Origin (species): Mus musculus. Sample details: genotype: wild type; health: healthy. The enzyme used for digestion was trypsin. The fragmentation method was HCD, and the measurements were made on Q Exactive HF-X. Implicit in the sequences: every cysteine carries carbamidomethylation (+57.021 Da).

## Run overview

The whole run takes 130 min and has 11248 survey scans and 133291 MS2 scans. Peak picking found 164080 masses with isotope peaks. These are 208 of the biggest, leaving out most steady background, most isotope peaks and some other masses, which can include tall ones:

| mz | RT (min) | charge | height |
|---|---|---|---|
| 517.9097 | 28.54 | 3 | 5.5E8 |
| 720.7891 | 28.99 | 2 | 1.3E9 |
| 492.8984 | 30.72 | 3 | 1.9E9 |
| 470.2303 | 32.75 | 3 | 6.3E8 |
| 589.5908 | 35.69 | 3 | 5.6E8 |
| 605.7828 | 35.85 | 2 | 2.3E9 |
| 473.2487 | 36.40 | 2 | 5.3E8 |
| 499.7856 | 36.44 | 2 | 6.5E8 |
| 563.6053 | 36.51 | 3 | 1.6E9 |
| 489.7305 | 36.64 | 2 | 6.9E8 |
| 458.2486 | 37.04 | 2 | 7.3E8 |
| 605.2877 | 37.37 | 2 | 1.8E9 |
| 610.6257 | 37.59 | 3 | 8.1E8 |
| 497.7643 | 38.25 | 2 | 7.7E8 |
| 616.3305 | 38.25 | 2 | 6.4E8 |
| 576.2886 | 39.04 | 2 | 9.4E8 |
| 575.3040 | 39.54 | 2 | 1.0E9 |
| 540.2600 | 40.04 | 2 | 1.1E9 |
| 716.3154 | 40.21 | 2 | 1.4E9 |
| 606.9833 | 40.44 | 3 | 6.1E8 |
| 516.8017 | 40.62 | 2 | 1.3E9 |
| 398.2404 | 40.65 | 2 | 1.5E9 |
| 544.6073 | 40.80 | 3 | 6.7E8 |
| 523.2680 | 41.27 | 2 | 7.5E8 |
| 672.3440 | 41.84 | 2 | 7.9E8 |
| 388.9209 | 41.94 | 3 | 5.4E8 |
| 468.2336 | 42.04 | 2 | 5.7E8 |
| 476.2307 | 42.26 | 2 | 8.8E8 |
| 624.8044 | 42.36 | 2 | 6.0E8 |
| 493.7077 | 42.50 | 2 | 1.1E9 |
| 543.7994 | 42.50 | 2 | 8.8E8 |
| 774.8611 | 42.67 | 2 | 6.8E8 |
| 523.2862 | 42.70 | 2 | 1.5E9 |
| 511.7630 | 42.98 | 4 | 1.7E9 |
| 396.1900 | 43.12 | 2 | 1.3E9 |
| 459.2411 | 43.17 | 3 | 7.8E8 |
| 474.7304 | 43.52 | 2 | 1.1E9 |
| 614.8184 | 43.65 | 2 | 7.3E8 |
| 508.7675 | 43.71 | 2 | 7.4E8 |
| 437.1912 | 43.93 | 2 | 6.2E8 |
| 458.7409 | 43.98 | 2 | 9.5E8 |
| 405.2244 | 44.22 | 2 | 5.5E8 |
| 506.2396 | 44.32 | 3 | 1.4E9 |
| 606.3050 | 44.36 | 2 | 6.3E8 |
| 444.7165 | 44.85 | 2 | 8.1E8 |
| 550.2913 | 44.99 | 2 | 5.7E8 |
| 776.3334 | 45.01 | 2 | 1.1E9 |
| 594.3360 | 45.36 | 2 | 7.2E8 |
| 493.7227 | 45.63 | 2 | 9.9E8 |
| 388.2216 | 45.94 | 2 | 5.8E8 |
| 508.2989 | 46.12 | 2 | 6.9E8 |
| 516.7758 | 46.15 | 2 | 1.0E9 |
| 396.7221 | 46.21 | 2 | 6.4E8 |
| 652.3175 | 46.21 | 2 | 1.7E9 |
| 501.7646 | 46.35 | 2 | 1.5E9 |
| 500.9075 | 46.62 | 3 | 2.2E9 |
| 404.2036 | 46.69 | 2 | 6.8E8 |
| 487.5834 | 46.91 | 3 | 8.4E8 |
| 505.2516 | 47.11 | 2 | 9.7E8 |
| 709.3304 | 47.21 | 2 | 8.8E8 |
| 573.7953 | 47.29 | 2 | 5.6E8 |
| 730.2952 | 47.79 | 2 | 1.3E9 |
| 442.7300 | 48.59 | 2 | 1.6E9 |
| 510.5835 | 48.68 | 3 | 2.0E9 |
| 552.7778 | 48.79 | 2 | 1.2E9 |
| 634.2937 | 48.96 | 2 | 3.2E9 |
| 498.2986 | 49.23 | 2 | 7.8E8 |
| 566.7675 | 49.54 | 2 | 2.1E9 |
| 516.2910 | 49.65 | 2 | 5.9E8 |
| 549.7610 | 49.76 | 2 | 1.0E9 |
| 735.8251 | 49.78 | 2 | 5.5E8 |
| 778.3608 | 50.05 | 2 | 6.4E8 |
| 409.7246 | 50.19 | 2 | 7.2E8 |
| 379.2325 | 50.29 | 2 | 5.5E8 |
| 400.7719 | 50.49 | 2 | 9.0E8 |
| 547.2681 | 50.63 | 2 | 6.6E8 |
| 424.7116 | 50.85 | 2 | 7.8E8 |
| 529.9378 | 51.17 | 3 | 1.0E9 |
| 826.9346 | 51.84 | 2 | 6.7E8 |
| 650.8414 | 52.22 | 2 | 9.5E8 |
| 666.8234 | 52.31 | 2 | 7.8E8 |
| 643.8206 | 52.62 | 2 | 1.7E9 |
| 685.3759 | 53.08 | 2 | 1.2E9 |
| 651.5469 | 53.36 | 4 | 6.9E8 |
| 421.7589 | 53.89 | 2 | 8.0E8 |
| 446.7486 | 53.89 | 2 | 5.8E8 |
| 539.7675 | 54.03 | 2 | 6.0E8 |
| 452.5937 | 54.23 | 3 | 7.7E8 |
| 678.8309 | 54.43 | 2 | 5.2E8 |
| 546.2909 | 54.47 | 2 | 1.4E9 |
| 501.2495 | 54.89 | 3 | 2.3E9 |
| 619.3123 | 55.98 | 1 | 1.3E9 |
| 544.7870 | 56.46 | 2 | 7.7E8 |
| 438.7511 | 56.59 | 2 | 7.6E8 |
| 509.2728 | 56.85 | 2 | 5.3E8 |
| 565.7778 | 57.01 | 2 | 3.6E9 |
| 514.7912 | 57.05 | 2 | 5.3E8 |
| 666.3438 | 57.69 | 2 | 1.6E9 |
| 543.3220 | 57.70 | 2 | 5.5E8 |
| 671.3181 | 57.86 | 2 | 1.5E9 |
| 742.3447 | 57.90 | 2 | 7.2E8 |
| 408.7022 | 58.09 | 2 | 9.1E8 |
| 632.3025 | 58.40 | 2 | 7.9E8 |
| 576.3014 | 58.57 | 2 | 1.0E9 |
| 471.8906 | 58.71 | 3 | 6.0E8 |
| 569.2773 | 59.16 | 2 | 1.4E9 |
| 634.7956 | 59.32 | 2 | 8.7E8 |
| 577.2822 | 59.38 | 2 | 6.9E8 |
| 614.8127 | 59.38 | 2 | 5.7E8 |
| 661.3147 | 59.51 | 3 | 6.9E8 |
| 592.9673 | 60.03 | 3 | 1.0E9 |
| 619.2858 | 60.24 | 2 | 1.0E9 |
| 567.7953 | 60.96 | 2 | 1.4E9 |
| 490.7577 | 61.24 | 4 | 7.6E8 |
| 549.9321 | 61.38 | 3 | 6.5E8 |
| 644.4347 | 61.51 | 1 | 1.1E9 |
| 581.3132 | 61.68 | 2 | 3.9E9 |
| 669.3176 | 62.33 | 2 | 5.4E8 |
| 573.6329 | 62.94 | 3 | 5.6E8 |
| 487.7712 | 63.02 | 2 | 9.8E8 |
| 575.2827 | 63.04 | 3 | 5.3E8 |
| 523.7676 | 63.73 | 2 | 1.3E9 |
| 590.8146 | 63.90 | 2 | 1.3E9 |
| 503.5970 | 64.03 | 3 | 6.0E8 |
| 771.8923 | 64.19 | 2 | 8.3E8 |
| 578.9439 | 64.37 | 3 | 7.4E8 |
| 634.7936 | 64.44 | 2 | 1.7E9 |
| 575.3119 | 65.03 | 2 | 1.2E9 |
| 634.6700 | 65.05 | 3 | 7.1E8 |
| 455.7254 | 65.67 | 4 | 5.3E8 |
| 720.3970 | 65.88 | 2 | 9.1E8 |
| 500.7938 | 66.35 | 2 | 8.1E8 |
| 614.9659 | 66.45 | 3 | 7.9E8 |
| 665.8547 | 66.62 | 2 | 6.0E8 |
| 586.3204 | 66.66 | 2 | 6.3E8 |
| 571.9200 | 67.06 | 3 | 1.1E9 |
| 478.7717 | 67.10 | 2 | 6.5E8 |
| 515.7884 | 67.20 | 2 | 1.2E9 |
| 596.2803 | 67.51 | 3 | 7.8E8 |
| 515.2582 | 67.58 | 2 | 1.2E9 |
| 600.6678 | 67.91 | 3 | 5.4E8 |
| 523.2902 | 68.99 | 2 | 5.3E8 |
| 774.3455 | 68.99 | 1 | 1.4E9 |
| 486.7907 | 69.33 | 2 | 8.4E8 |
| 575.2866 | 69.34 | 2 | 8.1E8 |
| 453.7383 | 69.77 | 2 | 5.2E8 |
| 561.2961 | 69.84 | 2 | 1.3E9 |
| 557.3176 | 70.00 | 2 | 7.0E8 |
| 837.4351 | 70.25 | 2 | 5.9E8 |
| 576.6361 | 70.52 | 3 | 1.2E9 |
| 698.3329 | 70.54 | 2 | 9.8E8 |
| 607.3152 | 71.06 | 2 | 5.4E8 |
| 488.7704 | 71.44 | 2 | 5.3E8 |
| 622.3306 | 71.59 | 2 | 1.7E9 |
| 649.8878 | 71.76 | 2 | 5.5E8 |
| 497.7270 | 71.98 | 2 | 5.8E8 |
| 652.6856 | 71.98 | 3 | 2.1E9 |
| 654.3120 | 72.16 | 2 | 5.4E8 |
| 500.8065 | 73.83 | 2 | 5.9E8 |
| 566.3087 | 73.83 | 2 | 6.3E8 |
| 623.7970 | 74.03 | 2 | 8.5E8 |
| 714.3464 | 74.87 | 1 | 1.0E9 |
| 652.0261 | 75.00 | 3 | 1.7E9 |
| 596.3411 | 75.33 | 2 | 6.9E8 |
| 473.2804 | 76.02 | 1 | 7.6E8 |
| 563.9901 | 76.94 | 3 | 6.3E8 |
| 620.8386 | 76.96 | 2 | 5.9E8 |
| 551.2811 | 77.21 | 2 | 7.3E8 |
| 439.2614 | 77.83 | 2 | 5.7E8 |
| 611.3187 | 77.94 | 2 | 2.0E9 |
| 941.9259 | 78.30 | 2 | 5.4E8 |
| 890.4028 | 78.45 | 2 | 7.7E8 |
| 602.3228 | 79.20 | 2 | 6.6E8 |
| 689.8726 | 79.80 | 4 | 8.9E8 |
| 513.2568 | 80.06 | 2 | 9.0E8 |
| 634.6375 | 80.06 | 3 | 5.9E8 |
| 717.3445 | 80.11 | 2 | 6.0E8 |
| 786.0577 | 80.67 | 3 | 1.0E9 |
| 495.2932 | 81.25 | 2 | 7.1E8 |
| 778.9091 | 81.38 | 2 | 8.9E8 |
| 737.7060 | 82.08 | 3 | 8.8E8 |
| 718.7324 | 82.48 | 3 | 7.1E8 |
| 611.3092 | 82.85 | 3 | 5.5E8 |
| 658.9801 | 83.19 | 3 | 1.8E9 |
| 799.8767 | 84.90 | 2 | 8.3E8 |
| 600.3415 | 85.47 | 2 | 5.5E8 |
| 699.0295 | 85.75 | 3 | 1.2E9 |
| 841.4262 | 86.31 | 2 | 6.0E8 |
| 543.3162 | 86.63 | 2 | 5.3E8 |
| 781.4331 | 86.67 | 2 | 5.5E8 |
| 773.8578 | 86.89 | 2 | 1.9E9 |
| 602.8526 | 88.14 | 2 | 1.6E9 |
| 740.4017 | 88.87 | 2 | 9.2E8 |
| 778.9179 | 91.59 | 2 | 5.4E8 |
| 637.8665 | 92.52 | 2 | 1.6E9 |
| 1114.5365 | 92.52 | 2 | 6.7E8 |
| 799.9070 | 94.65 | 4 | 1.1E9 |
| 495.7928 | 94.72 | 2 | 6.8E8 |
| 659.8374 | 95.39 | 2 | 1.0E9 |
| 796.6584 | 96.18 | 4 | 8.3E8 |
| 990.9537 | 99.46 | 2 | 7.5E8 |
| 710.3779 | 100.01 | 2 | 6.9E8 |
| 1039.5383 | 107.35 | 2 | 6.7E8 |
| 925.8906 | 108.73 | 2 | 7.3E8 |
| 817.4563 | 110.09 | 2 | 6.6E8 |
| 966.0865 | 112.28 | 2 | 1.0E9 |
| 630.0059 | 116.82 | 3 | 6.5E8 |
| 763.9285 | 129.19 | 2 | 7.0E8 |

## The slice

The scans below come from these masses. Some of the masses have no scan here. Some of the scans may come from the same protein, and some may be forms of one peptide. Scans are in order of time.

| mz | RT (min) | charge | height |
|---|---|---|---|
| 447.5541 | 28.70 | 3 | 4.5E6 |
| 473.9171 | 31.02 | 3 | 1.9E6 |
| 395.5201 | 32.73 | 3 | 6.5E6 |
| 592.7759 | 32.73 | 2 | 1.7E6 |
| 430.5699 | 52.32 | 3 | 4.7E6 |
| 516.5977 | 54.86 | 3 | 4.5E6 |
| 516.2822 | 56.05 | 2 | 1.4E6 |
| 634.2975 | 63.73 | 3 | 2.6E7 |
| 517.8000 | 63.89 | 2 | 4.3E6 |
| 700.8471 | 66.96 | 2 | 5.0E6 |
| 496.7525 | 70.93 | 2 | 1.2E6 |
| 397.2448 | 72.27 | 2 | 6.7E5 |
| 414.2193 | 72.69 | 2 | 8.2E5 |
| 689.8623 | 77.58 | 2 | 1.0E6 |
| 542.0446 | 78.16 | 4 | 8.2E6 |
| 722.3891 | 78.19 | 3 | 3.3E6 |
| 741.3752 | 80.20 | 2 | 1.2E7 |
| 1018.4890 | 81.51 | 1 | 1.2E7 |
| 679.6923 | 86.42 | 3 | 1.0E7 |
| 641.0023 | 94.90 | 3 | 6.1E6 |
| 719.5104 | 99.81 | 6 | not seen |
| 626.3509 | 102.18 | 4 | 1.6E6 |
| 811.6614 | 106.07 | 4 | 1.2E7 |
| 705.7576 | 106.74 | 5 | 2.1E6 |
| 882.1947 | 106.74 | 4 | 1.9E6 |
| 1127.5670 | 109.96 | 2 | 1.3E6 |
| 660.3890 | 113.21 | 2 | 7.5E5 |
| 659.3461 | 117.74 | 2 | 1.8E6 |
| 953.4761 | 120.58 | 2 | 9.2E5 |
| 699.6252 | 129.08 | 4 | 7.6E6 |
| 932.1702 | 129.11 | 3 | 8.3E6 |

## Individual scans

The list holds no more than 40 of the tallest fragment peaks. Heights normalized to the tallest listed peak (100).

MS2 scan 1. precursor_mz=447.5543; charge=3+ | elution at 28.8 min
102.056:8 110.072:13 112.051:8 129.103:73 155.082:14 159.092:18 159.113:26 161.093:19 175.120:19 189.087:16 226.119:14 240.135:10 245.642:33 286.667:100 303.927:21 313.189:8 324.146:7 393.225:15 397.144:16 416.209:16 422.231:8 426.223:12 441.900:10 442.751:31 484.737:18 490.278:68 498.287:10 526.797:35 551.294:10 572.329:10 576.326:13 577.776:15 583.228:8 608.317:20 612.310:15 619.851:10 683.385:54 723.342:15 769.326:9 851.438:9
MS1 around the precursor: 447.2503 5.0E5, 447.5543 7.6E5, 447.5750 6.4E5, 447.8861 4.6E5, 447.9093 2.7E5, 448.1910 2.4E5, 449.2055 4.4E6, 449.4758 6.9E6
Suggested sequence: SVWHGSDPSGRR
How sure: 90%
Assigned peaks:
175.12: y1
572.33: y5
286.67: y5 2+
416.21: y8 2+
484.74: y9 2+
577.78: y10 2+
769.33: b7
159.11: a2
110.07: immonium H
159.09: immonium W

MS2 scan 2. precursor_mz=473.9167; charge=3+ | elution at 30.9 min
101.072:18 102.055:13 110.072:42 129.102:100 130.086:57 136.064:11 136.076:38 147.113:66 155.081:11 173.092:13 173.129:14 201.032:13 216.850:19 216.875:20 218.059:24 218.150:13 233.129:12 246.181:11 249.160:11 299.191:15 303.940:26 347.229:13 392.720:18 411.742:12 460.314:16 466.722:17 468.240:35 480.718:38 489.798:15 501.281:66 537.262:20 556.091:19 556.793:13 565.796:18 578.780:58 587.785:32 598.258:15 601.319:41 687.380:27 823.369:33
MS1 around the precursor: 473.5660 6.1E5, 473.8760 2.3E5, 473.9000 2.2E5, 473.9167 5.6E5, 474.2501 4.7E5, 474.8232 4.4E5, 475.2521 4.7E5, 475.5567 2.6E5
Suggested sequence: KTTEENQELVTK
How sure: 65%
Assigned peaks:
147.11: y1
347.23: y3
460.31: y4
480.72: b8 2+
537.26: b9 2+
129.10: y1-H2O
130.09: y1-NH3
468.24: parent-NH3 3+
101.07: immonium Q
102.06: immonium E

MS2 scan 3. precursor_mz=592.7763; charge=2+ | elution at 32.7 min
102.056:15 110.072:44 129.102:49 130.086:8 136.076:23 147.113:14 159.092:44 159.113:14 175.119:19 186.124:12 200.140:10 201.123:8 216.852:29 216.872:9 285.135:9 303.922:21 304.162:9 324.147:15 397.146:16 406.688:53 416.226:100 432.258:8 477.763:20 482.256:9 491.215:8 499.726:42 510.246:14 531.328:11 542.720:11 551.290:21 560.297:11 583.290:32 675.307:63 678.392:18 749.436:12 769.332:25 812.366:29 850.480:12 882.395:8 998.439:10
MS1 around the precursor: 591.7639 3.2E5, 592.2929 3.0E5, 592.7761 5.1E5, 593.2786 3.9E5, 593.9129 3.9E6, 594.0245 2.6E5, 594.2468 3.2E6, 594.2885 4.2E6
Compared with scan 1, the neutral mass is about 156.10 Da lighter. Recurring here: scan 1's b7 and y1. Shifted by that mass, divided by the ion's charge: scan 1's y5 to 416.23 (y4 here), y9 2+ to 406.69 (y8 2+ here), y10 2+ to 499.73 (y9 2+ here).
Suggested sequence: SVWHGSDPSGR
How sure: 99%
Assigned peaks:
175.12: y1
416.23: y4
675.31: y7
812.37: y8
406.69: y8 2+
998.44: y9
499.73: y9 2+
510.25: b4
769.33: b7
491.22: y9-NH3 2+
159.11: a2
324.15: int WH
397.15: int HGSD
110.07: immonium H
159.09: immonium W

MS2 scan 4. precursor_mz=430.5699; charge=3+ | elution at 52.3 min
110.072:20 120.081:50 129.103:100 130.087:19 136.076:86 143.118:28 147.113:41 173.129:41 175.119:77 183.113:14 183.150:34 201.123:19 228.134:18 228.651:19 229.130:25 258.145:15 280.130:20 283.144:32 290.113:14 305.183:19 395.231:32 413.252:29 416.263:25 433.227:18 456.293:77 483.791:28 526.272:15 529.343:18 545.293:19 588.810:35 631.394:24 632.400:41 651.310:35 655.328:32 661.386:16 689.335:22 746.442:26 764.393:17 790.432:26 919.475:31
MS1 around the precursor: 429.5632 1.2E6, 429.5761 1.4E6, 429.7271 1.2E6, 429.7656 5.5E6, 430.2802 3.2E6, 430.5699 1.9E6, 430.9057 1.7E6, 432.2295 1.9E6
Suggested sequence: ISGLEEDLKTGK
How sure: 99%
Assigned peaks:
147.11: y1
305.18: y3
661.39: y6
790.43: y7
919.48: y8
545.29: y10 2+
588.81: y11 2+
201.12: b2
258.15: b3
129.10: y1-H2O
130.09: y1-NH3
183.11: b2-H2O
173.13: a2

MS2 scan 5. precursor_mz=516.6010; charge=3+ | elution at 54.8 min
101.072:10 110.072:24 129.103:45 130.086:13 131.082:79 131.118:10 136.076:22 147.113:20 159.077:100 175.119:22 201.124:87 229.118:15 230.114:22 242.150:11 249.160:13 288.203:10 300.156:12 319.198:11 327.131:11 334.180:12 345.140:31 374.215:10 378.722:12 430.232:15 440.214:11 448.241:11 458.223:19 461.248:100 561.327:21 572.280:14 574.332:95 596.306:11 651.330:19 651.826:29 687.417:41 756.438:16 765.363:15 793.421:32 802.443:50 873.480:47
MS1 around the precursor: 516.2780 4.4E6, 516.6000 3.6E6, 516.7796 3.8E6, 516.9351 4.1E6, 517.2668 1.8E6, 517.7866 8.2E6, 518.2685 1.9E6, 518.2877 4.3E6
Suggested sequence: DLQDKNCLLETAK
How sure: 90%
Assigned peaks:
147.11: y1
319.20: y3
448.24: y4
561.33: y5
596.31: y10 2+
229.12: b2
129.10: y1-H2O
130.09: y1-NH3
430.23: y4-H2O
651.33: y11-H2O 2+
651.83: y11-NH3 2+
201.12: a2
101.07: immonium Q
Apparently also in the isolation window: SAADLISQAR [z=2] - b2 159.08, y1 175.12, b3 230.11, b4 345.14, y3 374.22, b5 458.22, y4 461.25, y5 574.33, y6 687.42, y7 802.44, y8 873.48

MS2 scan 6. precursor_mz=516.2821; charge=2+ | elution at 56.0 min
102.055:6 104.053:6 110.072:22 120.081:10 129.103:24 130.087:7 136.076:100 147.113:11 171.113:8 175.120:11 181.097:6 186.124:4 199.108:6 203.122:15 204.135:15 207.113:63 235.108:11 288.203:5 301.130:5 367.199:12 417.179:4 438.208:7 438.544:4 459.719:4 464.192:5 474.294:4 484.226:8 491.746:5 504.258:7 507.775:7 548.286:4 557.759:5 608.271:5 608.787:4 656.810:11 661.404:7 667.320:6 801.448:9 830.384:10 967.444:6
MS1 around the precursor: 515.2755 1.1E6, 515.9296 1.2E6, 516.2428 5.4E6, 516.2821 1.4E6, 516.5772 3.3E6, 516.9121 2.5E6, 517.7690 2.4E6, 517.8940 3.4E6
Suggested sequence: MVDQQLLGK
How sure: 90%
Assigned peaks:
147.11: y1
204.14: y2
801.45: y7
129.10: y1-H2O
130.09: y1-NH3
186.12: y2-H2O
203.12: a2
507.78: parent-NH3 2+
104.05: immonium M
Apparently also in the isolation window: AYPTFHYYHYGK [z=3] - b2 235.11, y3 367.20, y4 504.26, y5 667.32, y6 830.38, y7 967.44

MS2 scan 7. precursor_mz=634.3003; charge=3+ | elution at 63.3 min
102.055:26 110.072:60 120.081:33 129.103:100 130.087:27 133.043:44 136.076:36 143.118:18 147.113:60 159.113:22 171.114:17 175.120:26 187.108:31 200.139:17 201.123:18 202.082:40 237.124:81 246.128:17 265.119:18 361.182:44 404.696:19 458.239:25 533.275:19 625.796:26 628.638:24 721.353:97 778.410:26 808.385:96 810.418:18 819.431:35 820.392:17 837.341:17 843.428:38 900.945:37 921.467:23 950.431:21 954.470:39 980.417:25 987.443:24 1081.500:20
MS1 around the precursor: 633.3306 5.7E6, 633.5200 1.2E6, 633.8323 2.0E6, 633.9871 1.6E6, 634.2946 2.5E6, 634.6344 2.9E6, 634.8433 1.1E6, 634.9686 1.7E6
Suggested sequence: AKEFGASECISPQDFSK
How sure: 90%
Assigned peaks:
147.11: y1
721.35: y6
361.18: y6 2+
808.39: y7
404.70: y7 2+
921.47: y8
1081.50: y9
200.14: b2
533.28: b5
820.39: b8
980.42: b9
129.10: y1-H2O
130.09: y1-NH3
458.24: b4-H2O
102.06: immonium E
120.08: immonium F
133.04: immonium C(cam)

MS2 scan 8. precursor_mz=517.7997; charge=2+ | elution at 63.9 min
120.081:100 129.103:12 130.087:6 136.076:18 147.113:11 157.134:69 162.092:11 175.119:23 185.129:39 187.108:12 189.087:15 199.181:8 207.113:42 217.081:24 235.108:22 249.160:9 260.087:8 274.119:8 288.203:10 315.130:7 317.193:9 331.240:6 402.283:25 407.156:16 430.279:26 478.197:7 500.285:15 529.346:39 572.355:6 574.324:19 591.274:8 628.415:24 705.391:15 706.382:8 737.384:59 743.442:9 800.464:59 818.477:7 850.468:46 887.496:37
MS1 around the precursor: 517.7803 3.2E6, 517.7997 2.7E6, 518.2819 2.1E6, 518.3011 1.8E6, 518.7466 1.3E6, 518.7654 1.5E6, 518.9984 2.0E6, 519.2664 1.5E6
Suggested sequence: ALIDSGFAIK
How sure: 90%
Assigned peaks:
147.11: y1
737.38: y7
850.47: y8
185.13: b2
129.10: y1-H2O
130.09: y1-NH3
157.13: a2
260.09: int DSG
407.16: int DSGF
120.08: immonium F

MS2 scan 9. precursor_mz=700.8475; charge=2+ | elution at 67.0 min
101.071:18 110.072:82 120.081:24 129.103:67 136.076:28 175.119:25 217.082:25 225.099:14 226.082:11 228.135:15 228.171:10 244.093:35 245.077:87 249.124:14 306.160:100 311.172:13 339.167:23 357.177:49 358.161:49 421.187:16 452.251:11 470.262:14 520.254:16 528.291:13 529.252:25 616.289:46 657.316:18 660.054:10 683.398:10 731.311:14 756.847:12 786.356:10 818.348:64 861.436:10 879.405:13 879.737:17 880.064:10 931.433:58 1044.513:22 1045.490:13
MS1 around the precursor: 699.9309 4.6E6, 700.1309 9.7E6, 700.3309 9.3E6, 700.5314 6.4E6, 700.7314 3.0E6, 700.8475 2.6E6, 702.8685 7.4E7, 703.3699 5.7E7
Suggested sequence: ENLLLSDSPPCR
How sure: 99%
Assigned peaks:
175.12: y1
529.25: y4
616.29: y5
731.31: y6
818.35: y7
931.43: y8
1044.51: y9
244.09: b2
357.18: b3
470.26: b4
226.08: b2-H2O
339.17: b3-H2O
452.25: b4-H2O
Apparently also in the isolation window: DELVKFEPGQSHAGVVQYSHNQMQEHVDMR [z=5] - b2 245.08, y2 306.16, b3 358.16, y3 421.19, y4 520.25, y5 657.32, y6 786.36, b7 861.44

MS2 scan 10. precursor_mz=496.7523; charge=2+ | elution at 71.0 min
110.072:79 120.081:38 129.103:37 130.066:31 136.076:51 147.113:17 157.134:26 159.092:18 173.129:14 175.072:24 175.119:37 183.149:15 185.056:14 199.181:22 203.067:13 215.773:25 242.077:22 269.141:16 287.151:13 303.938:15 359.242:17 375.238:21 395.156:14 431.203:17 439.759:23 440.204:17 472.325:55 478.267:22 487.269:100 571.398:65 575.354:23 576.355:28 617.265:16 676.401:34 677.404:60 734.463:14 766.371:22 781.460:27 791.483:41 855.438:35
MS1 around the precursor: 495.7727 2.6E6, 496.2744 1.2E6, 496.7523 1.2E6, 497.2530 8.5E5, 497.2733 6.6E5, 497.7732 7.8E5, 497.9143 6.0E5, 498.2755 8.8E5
Suggested sequence: HGDRFFTI
How sure: 90%
Assigned peaks:
855.44: y7
431.20: b7 2+
110.07: immonium H
120.08: immonium F

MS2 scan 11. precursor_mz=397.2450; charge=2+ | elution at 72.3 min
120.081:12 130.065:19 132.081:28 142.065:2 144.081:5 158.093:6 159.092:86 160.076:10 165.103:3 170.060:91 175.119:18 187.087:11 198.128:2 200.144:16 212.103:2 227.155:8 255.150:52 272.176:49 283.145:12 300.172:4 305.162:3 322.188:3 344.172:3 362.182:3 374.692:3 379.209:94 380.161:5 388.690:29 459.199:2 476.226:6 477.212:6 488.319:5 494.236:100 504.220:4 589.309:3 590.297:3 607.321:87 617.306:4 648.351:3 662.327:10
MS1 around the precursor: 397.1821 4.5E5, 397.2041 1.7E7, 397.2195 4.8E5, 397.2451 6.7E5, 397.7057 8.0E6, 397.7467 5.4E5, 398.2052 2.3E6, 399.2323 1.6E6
Suggested sequence: SSLLFVK
How sure: 60%
Assigned peaks:
120.08: immonium F

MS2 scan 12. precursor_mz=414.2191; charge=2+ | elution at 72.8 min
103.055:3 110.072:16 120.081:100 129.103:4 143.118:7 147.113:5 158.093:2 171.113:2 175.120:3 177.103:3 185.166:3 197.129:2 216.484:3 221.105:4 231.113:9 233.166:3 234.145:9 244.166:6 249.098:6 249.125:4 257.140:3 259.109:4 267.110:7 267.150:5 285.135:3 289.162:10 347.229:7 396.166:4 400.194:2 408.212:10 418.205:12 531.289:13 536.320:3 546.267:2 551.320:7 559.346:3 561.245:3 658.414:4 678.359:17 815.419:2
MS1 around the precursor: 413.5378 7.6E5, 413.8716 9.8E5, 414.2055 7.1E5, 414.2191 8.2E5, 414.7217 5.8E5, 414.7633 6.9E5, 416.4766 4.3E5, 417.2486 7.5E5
Suggested sequence: EFGFLSK
How sure: 98%
Assigned peaks:
147.11: y1
234.15: y2
347.23: y3
551.32: y5
129.10: y1-H2O
259.11: b2-H2O
249.13: a2
120.08: immonium F

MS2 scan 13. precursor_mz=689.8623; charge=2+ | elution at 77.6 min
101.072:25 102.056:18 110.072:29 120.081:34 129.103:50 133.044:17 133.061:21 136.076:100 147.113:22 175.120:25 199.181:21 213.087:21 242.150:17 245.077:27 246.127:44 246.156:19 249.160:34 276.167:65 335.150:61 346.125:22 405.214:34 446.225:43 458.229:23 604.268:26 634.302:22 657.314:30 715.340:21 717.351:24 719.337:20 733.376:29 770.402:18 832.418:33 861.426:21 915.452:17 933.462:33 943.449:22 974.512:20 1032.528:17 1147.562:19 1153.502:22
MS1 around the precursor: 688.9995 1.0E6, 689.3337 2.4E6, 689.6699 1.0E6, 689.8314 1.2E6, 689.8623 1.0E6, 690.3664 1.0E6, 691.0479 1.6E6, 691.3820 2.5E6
Suggested sequence: IYQLQVLAN[Deamidated]CR
How sure: 98%
Assigned peaks:
175.12: y1
335.15: y2
634.30: y5
733.38: y6
861.43: y7
974.51: y8
405.21: b3
249.16: a2
101.07: immonium Q
133.04: immonium C(cam)
136.08: immonium Y

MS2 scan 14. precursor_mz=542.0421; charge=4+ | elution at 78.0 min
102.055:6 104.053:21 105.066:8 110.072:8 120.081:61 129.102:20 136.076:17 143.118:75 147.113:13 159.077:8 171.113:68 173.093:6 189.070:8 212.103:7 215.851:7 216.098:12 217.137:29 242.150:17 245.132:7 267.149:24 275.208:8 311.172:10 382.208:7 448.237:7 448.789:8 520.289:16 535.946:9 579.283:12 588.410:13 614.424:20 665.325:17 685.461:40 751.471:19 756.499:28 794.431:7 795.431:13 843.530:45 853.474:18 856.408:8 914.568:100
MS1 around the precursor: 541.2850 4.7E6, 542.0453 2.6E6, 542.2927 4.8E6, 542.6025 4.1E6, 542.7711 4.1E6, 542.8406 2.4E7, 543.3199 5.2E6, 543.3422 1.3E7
Suggested sequence: MLSQPLKDSDAEVYSIIKK
How sure: 90%
Assigned peaks:
147.11: y1
275.21: y2
588.41: y5
751.47: y6
853.47: y15 2+
245.13: b2
129.10: y1-H2O
448.24: b8-H2O 2+
217.14: a2
102.06: immonium E
104.05: immonium M
136.08: immonium Y
Apparently also in the isolation window: AVASAAAALVLK [z=2] - b2 171.11, b3 242.15, y6 614.42, y7 685.46, y8 756.50, y9 843.53, y10 914.57

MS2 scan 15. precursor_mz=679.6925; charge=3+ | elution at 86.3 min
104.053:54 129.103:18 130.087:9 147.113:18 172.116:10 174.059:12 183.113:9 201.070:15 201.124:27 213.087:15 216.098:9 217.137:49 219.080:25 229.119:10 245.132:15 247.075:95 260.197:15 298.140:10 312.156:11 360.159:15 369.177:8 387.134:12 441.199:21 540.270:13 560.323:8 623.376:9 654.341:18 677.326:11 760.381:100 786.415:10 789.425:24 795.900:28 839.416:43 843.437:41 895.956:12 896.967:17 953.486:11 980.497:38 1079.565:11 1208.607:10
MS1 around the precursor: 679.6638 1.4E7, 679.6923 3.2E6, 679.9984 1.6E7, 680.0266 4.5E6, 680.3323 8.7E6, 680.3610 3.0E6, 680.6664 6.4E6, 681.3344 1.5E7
Compared with scan 14, this peptide measures about 128.08 Da lighter. Recurring here: scan 14's b2 and y1. Moved by the same mass, divided by the ion's charge: scan 14's y6 to 623.38 (y5 here), y15 2+ to 789.43 (y14 2+ here).
Suggested sequence: MLSQPLKDSDAEVYSIIK
How sure: 90%
Assigned peaks:
147.11: y1
260.20: y2
623.38: y5
789.43: y14 2+
896.97: y16 2+
245.13: b2
129.10: y1-H2O
130.09: y1-NH3
217.14: a2
104.05: immonium M
Apparently also in the isolation window: MDISAPDVEVHGPEWNLK [z=3] - b2 247.08, b3 360.16, y4 560.32, y6 786.42, y7 843.44, y8 980.50, y9 1079.57, y10 1208.61

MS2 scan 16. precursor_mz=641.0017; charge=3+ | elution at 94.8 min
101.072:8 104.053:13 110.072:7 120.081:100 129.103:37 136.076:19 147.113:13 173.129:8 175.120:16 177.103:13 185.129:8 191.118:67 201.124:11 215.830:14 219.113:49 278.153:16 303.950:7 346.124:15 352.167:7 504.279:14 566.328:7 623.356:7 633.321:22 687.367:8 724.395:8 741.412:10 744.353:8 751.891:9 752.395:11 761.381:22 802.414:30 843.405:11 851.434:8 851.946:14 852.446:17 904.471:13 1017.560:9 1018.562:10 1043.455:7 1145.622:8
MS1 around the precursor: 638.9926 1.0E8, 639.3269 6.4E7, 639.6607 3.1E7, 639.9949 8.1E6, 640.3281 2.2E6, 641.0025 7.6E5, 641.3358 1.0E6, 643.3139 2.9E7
Suggested sequence: AFVTEDIQLYHNLVMK
How sure: 99%
Assigned peaks:
147.11: y1
278.15: y2
741.41: y6
904.47: y7
1017.56: y8
1145.62: y9
687.37: y11 2+
751.89: y12 2+
802.41: y13 2+
851.95: y14 2+
219.11: b2
129.10: y1-H2O
191.12: a2
173.13: int VT-CO
201.12: int VT
346.12: int TED
101.07: immonium Q
104.05: immonium M
110.07: immonium H
120.08: immonium F
136.08: immonium Y
752.40: y12 2+ isotope
852.45: y14 2+ isotope
1018.56: y8 isotope

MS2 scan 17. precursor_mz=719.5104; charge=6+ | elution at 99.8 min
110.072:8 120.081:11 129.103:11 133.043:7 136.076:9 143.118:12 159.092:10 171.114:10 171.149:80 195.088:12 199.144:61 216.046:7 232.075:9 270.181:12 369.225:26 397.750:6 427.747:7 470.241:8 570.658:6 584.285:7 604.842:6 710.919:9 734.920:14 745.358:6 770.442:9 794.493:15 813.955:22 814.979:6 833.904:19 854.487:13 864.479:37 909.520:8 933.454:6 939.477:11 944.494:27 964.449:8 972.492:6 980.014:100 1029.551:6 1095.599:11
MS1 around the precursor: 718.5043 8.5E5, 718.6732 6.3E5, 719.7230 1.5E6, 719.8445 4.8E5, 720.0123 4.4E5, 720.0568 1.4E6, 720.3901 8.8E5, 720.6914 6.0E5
Suggested sequence: GHEFIPTLYHFPTNCEACMKPLWHMFKPPPALECR
How sure: 60%
Assigned peaks:
939.48: y8
470.24: y8 2+
195.09: b2
584.29: b5
110.07: immonium H
120.08: immonium F
133.04: immonium C(cam)
136.08: immonium Y
159.09: immonium W
Apparently also in the isolation window: VVACTSAFLLWDPTKVPPR [z=3] - b2 199.14, b3 270.18, y3 369.23, y7 794.49, y8 909.52, y9 1095.60

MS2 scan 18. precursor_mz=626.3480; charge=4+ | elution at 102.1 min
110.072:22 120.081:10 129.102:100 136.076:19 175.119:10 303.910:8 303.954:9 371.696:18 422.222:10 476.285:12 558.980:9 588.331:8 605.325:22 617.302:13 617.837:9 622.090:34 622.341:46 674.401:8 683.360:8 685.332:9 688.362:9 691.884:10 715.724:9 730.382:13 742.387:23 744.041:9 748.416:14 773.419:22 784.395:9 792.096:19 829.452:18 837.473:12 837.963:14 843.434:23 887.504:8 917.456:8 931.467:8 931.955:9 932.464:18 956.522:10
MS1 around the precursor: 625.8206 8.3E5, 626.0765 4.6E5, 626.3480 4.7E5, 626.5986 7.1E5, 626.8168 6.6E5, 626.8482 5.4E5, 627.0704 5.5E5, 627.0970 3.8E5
Suggested sequence: KMVEEIVKYEALLLTHETSIR
How sure: 99%
Assigned peaks:
175.12: y1
476.29: y4
605.33: y5
742.39: y6
371.70: y6 2+
843.43: y7
422.22: y7 2+
956.52: y8
691.88: y12 2+
773.42: y13 2+
837.47: y14 2+
748.42: y19 3+
792.10: y20 3+
617.30: b5
730.38: b6
829.45: b7
622.09: parent-NH3 4+
110.07: immonium H
136.08: immonium Y
622.34: parent-NH3 4+ isotope

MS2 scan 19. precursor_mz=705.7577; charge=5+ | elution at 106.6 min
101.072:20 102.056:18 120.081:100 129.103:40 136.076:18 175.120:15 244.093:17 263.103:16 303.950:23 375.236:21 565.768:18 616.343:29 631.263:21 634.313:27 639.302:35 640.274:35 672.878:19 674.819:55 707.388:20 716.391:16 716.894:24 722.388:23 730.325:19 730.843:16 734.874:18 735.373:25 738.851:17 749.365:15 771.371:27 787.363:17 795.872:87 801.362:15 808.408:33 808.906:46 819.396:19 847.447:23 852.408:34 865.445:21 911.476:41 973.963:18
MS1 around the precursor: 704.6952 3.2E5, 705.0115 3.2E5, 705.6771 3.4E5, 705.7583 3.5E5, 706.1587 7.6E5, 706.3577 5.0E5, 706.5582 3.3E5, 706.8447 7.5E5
Suggested sequence: KIKVDEFVTGNLSFDQINQAFDLMHSGDSIR
How sure: 99%
Assigned peaks:
175.12: y1
375.24: y3
634.31: y6
771.37: y7
565.77: y10 2+
639.30: y11 2+
674.82: y12 2+
738.85: y13 2+
795.87: y14 2+
852.41: y15 2+
973.96: y17 2+
616.34: b11 2+
672.88: b12 2+
716.39: b13 2+
847.45: b15 2+
911.48: b16 2+
787.36: y14-NH3 2+
707.39: b13-H2O 2+
244.09: int DQ
263.10: int FD
101.07: immonium Q
102.06: immonium E
120.08: immonium F
716.89: b13 2+ isotope

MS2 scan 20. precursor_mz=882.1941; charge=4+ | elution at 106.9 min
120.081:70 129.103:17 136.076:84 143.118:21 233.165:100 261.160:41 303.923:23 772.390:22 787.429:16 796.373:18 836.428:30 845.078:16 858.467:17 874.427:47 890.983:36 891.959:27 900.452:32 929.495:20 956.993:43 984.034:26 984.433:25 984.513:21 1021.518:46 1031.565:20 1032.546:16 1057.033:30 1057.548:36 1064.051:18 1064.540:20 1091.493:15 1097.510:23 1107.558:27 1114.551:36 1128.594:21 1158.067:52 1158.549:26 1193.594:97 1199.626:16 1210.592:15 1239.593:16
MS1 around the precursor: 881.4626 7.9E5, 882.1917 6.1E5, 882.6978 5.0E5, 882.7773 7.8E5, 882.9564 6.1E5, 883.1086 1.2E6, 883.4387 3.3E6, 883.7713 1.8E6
Suggested sequence: unassigned

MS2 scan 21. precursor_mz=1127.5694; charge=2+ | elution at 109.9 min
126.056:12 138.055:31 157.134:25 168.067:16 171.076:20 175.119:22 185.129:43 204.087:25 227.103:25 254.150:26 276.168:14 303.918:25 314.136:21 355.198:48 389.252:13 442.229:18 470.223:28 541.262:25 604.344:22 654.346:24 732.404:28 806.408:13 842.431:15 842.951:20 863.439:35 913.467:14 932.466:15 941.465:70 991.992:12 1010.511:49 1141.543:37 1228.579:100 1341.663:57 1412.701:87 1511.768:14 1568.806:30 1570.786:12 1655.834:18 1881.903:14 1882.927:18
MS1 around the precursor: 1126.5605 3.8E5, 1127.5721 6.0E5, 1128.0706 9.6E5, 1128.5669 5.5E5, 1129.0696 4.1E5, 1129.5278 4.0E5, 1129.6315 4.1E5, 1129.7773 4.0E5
Suggested sequence: ALSTPESGVALSMFMQNTLTR
How sure: 99%
Assigned peaks:
175.12: y1
276.17: y2
389.25: y3
604.34: y5
732.40: y6
863.44: y7
1010.51: y8
1141.54: y9
1228.58: y10
1341.66: y11
1412.70: y12
1511.77: y13
1568.81: y14
1655.83: y15
1881.90: y17
941.47: y17 2+
991.99: y18 2+
185.13: b2
842.43: b9
913.47: b10
932.47: y17-H2O 2+
254.15: b3-H2O
355.20: b4-H2O
157.13: a2
227.10: int PE
314.14: int PES
470.22: int PESGV
541.26: int PESGVA

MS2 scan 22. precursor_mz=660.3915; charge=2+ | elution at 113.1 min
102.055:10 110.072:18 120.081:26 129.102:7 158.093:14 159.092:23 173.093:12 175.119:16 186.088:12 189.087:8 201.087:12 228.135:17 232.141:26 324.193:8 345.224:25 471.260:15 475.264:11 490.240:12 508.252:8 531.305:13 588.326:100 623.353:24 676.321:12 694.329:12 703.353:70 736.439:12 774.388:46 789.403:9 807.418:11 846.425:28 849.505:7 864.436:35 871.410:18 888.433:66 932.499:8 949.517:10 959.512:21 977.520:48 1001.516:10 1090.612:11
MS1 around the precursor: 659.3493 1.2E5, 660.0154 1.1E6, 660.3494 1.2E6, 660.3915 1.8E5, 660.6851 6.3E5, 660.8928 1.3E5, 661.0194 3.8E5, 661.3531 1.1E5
Suggested sequence: [Gln->pyro-Glu]-QLVFLLPEHLK
How sure: 90%
Assigned peaks:
623.35: y5
736.44: y6
324.19: b3
471.26: b4
129.10: y1-H2O
102.06: immonium E
110.07: immonium H
120.08: immonium F
Apparently also in the isolation window: EALGHWLGLLNADGWIGR [z=3] - y1 175.12, b2 201.09, y2 232.14, y3 345.22, b5 508.25, y4 531.31, y5 588.33, b6 694.33, y6 703.35, y7 774.39, b7 807.42, b8 864.44, y8 888.43, b9 977.52, y9 1001.52, b10 1090.61

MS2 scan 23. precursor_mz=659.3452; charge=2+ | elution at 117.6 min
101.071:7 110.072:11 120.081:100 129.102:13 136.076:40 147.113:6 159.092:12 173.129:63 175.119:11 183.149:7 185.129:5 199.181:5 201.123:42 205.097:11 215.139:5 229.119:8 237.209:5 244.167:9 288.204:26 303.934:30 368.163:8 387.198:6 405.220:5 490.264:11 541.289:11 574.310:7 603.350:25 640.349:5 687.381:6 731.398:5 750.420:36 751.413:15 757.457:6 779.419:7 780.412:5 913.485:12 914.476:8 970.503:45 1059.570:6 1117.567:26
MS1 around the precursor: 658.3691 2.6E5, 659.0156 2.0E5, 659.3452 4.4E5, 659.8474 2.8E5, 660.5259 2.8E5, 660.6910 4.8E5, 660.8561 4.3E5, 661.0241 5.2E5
Suggested sequence: SLFGYFLSDLR
How sure: 99%
Assigned peaks:
175.12: y1
288.20: y2
490.26: y4
603.35: y5
750.42: y6
913.49: y7
970.50: y8
1117.57: y9
201.12: b2
405.22: b4
387.20: b4-H2O
173.13: a2
205.10: int FG
229.12: int DL
368.16: int FGY
120.08: immonium F
136.08: immonium Y

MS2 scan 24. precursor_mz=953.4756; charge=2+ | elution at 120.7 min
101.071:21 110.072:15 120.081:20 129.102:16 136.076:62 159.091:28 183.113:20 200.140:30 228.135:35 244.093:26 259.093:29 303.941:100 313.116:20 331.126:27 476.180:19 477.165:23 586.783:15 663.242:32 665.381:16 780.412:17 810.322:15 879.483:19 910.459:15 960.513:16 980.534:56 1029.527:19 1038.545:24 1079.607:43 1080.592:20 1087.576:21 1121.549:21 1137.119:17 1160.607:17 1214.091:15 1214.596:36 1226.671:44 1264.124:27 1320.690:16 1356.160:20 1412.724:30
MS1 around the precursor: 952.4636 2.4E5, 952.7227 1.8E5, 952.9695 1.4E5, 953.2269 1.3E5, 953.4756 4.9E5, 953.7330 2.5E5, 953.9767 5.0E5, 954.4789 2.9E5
Suggested sequence: QDSYWFVTVDYLLEK
How sure: 90%
Assigned peaks:
665.38: y5
780.41: y6
879.48: y7
980.53: y8
1079.61: y9
1226.67: y10
244.09: b2
331.13: b3
129.10: y1-H2O
313.12: b3-H2O
476.18: b4-H2O
477.17: b4-NH3
663.24: b5-NH3
810.32: b6-NH3
101.07: a1
120.08: immonium F
136.08: immonium Y
159.09: immonium W

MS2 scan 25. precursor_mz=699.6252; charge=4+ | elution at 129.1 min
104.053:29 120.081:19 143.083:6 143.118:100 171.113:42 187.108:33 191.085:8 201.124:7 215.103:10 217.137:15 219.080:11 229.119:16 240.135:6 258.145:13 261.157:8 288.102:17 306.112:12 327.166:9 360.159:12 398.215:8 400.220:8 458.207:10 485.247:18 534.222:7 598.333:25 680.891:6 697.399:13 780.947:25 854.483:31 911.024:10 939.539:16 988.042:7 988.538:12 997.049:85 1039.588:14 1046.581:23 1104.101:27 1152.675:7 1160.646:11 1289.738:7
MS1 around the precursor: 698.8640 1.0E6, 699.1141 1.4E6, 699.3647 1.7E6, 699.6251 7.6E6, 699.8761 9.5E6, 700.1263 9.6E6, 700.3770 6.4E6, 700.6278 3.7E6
Suggested sequence: GISSMLDVN[Deamidated]GLFSLAHITQLVLSHNK
How sure: 99%
Assigned peaks:
261.16: y2
398.22: y3
485.25: y4
598.33: y5
697.40: y6
1039.59: y9
1152.68: y10
1289.74: y11
680.89: y12 2+
780.95: y14 2+
854.48: y15 2+
911.02: y16 2+
939.54: y17 2+
997.05: y18 2+
1046.58: y19 2+
1104.10: y20 2+
1160.65: y21 2+
171.11: b2
258.15: b3
988.04: y18-H2O 2+
988.54: y18-NH3 2+
240.14: b3-H2O
327.17: b4-H2O
458.21: b5-H2O
143.12: a2
187.11: int DV-CO
191.09: int SM-CO
201.12: int IS
215.10: int DV
219.08: int SM
229.12: int LD
288.10: int SSM-H2O
306.11: int SSM
360.16: int MLD
104.05: immonium M
120.08: immonium F

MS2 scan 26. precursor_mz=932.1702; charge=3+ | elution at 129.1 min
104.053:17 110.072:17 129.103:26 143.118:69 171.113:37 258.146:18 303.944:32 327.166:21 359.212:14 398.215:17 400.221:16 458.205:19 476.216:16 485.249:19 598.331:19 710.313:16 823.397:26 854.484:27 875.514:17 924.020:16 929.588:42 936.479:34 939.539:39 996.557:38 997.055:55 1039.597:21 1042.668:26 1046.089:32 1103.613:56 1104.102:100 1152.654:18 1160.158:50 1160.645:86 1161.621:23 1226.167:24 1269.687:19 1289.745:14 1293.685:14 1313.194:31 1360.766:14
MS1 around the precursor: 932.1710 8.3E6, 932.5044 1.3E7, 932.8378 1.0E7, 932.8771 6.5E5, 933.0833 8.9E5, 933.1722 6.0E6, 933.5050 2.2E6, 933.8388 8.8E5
Compared with scan 25, the neutral mass is about 0.98 Da lighter. Recurring here: scan 25's y3, y4, y5, y9, y10, y11, y15 2+ and y17 2+. Shifted by that mass, divided by the ion's charge: scan 25's y18 2+ to 996.56, y19 2+ to 1046.09, y20 2+ to 1103.61, y21 2+ to 1160.16.
Suggested sequence: GISSMLDVNGLFSLAHITQLVLSHNK
How sure: 99%
Assigned peaks:
398.22: y3
485.25: y4
598.33: y5
1039.60: y9
1152.65: y10
1289.75: y11
1360.77: y12
854.48: y15 2+
939.54: y17 2+
996.56: y18 2+
1046.09: y19 2+
1103.61: y20 2+
1160.16: y21 2+
171.11: b2
258.15: b3
476.22: b5
129.10: y1-H2O
327.17: b4-H2O
458.21: b5-H2O
143.12: a2
104.05: immonium M
110.07: immonium H
997.06: y18 2+ isotope

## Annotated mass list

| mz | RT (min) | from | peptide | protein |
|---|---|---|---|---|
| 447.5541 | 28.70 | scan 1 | SVWHGSDPSGRR | Col18a1 |
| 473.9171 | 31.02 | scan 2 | KTTEENQELVTK (uncertain) | a variant or close relative of Atg16l1, if the peptide is right |
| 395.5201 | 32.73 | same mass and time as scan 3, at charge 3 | SVWHGSDPSGR | Col18a1 |
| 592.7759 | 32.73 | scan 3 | SVWHGSDPSGR | Col18a1 |
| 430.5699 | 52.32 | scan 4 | ISGLEEDLKTGK | Rock2 |
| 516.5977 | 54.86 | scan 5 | DLQDKNCLLETAK | Rock2 |
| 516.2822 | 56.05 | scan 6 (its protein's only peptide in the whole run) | MVDQQLLGK | P2rx7 (rests on one peptide) |
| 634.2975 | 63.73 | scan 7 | AKEFGASECISPQDFSK | Adh5 |
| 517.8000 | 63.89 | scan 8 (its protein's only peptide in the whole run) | ALIDSGFAIK | Tdrd1 (rests on one peptide) |
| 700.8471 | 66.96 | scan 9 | ENLLLSDSPPCR | Rock2 |
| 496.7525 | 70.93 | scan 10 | HGDRFFTI | Nat2 |
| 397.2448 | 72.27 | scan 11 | SSLLFVK (uncertain) | Rnaseh2b, if the peptide is right |
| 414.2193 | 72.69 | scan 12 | EFGFLSK | Hint3 |
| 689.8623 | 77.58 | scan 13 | IYQLQVLAN[Deamidated]CR | Shmt1 |
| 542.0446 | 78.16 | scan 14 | MLSQPLKDSDAEVYSIIKK | Shmt1 |
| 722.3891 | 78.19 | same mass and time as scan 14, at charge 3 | MLSQPLKDSDAEVYSIIKK | Shmt1 |
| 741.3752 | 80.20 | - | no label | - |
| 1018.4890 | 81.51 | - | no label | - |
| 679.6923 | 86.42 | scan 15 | MLSQPLKDSDAEVYSIIK | Shmt1 |
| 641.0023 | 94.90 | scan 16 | AFVTEDIQLYHNLVMK | Selenom |
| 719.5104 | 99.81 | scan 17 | GHEFIPTLYHFPTNCEACMKPLWHMFKPPPALECR (uncertain) | Rock2, if the peptide is right |
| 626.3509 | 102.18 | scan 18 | KMVEEIVKYEALLLTHETSIR | Fgg |
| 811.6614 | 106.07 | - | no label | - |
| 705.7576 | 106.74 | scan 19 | KIKVDEFVTGNLSFDQINQAFDLMHSGDSIR | Adh5 |
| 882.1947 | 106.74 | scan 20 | no label | - |
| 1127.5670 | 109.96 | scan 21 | ALSTPESGVALSMFMQNTLTR | Echdc1 |
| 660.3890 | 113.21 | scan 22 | [Gln->pyro-Glu]-QLVFLLPEHLK | Rnaseh2b |
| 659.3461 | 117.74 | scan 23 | SLFGYFLSDLR | Tigar |
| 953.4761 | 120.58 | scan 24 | QDSYWFVTVDYLLEK | Hint3 |
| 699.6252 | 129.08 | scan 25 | GISSMLDVN[Deamidated]GLFSLAHITQLVLSHNK | Rsu1 |
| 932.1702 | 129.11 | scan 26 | GISSMLDVNGLFSLAHITQLVLSHNK | Rsu1 |

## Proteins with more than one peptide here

- Scans 1 and 3: 2 peptides of Collagen alpha-1(XVIII) chain (Col18a1, P39061). These scans cover residues 1708-1719 of its 1774 residues.
- Scans 4, 5 and 9: 3 peptides of Rho-associated protein kinase 2 (Rock2, P70336). These scans cover residues 418-429, 601-613 and 648-659 of its 1388 residues. Scan 17 may belong here too.
- Scans 7 and 19: 2 peptides of Alcohol dehydrogenase class-3 (Adh5, P28474). These scans cover residues 232-248 and 339-369 of its 374 residues.
- Scans 12 and 24: 2 peptides of Adenosine 5'-monophosphoramidase HINT3 (Hint3, Q9CPS6). These scans cover residues 137-143 and 148-162 of its 165 residues.
- Scans 13, 14 and 15: 3 peptides of Serine hydroxymethyltransferase, cytosolic (Shmt1, P50431). These scans cover residues 15-33 and 320-330 of its 478 residues.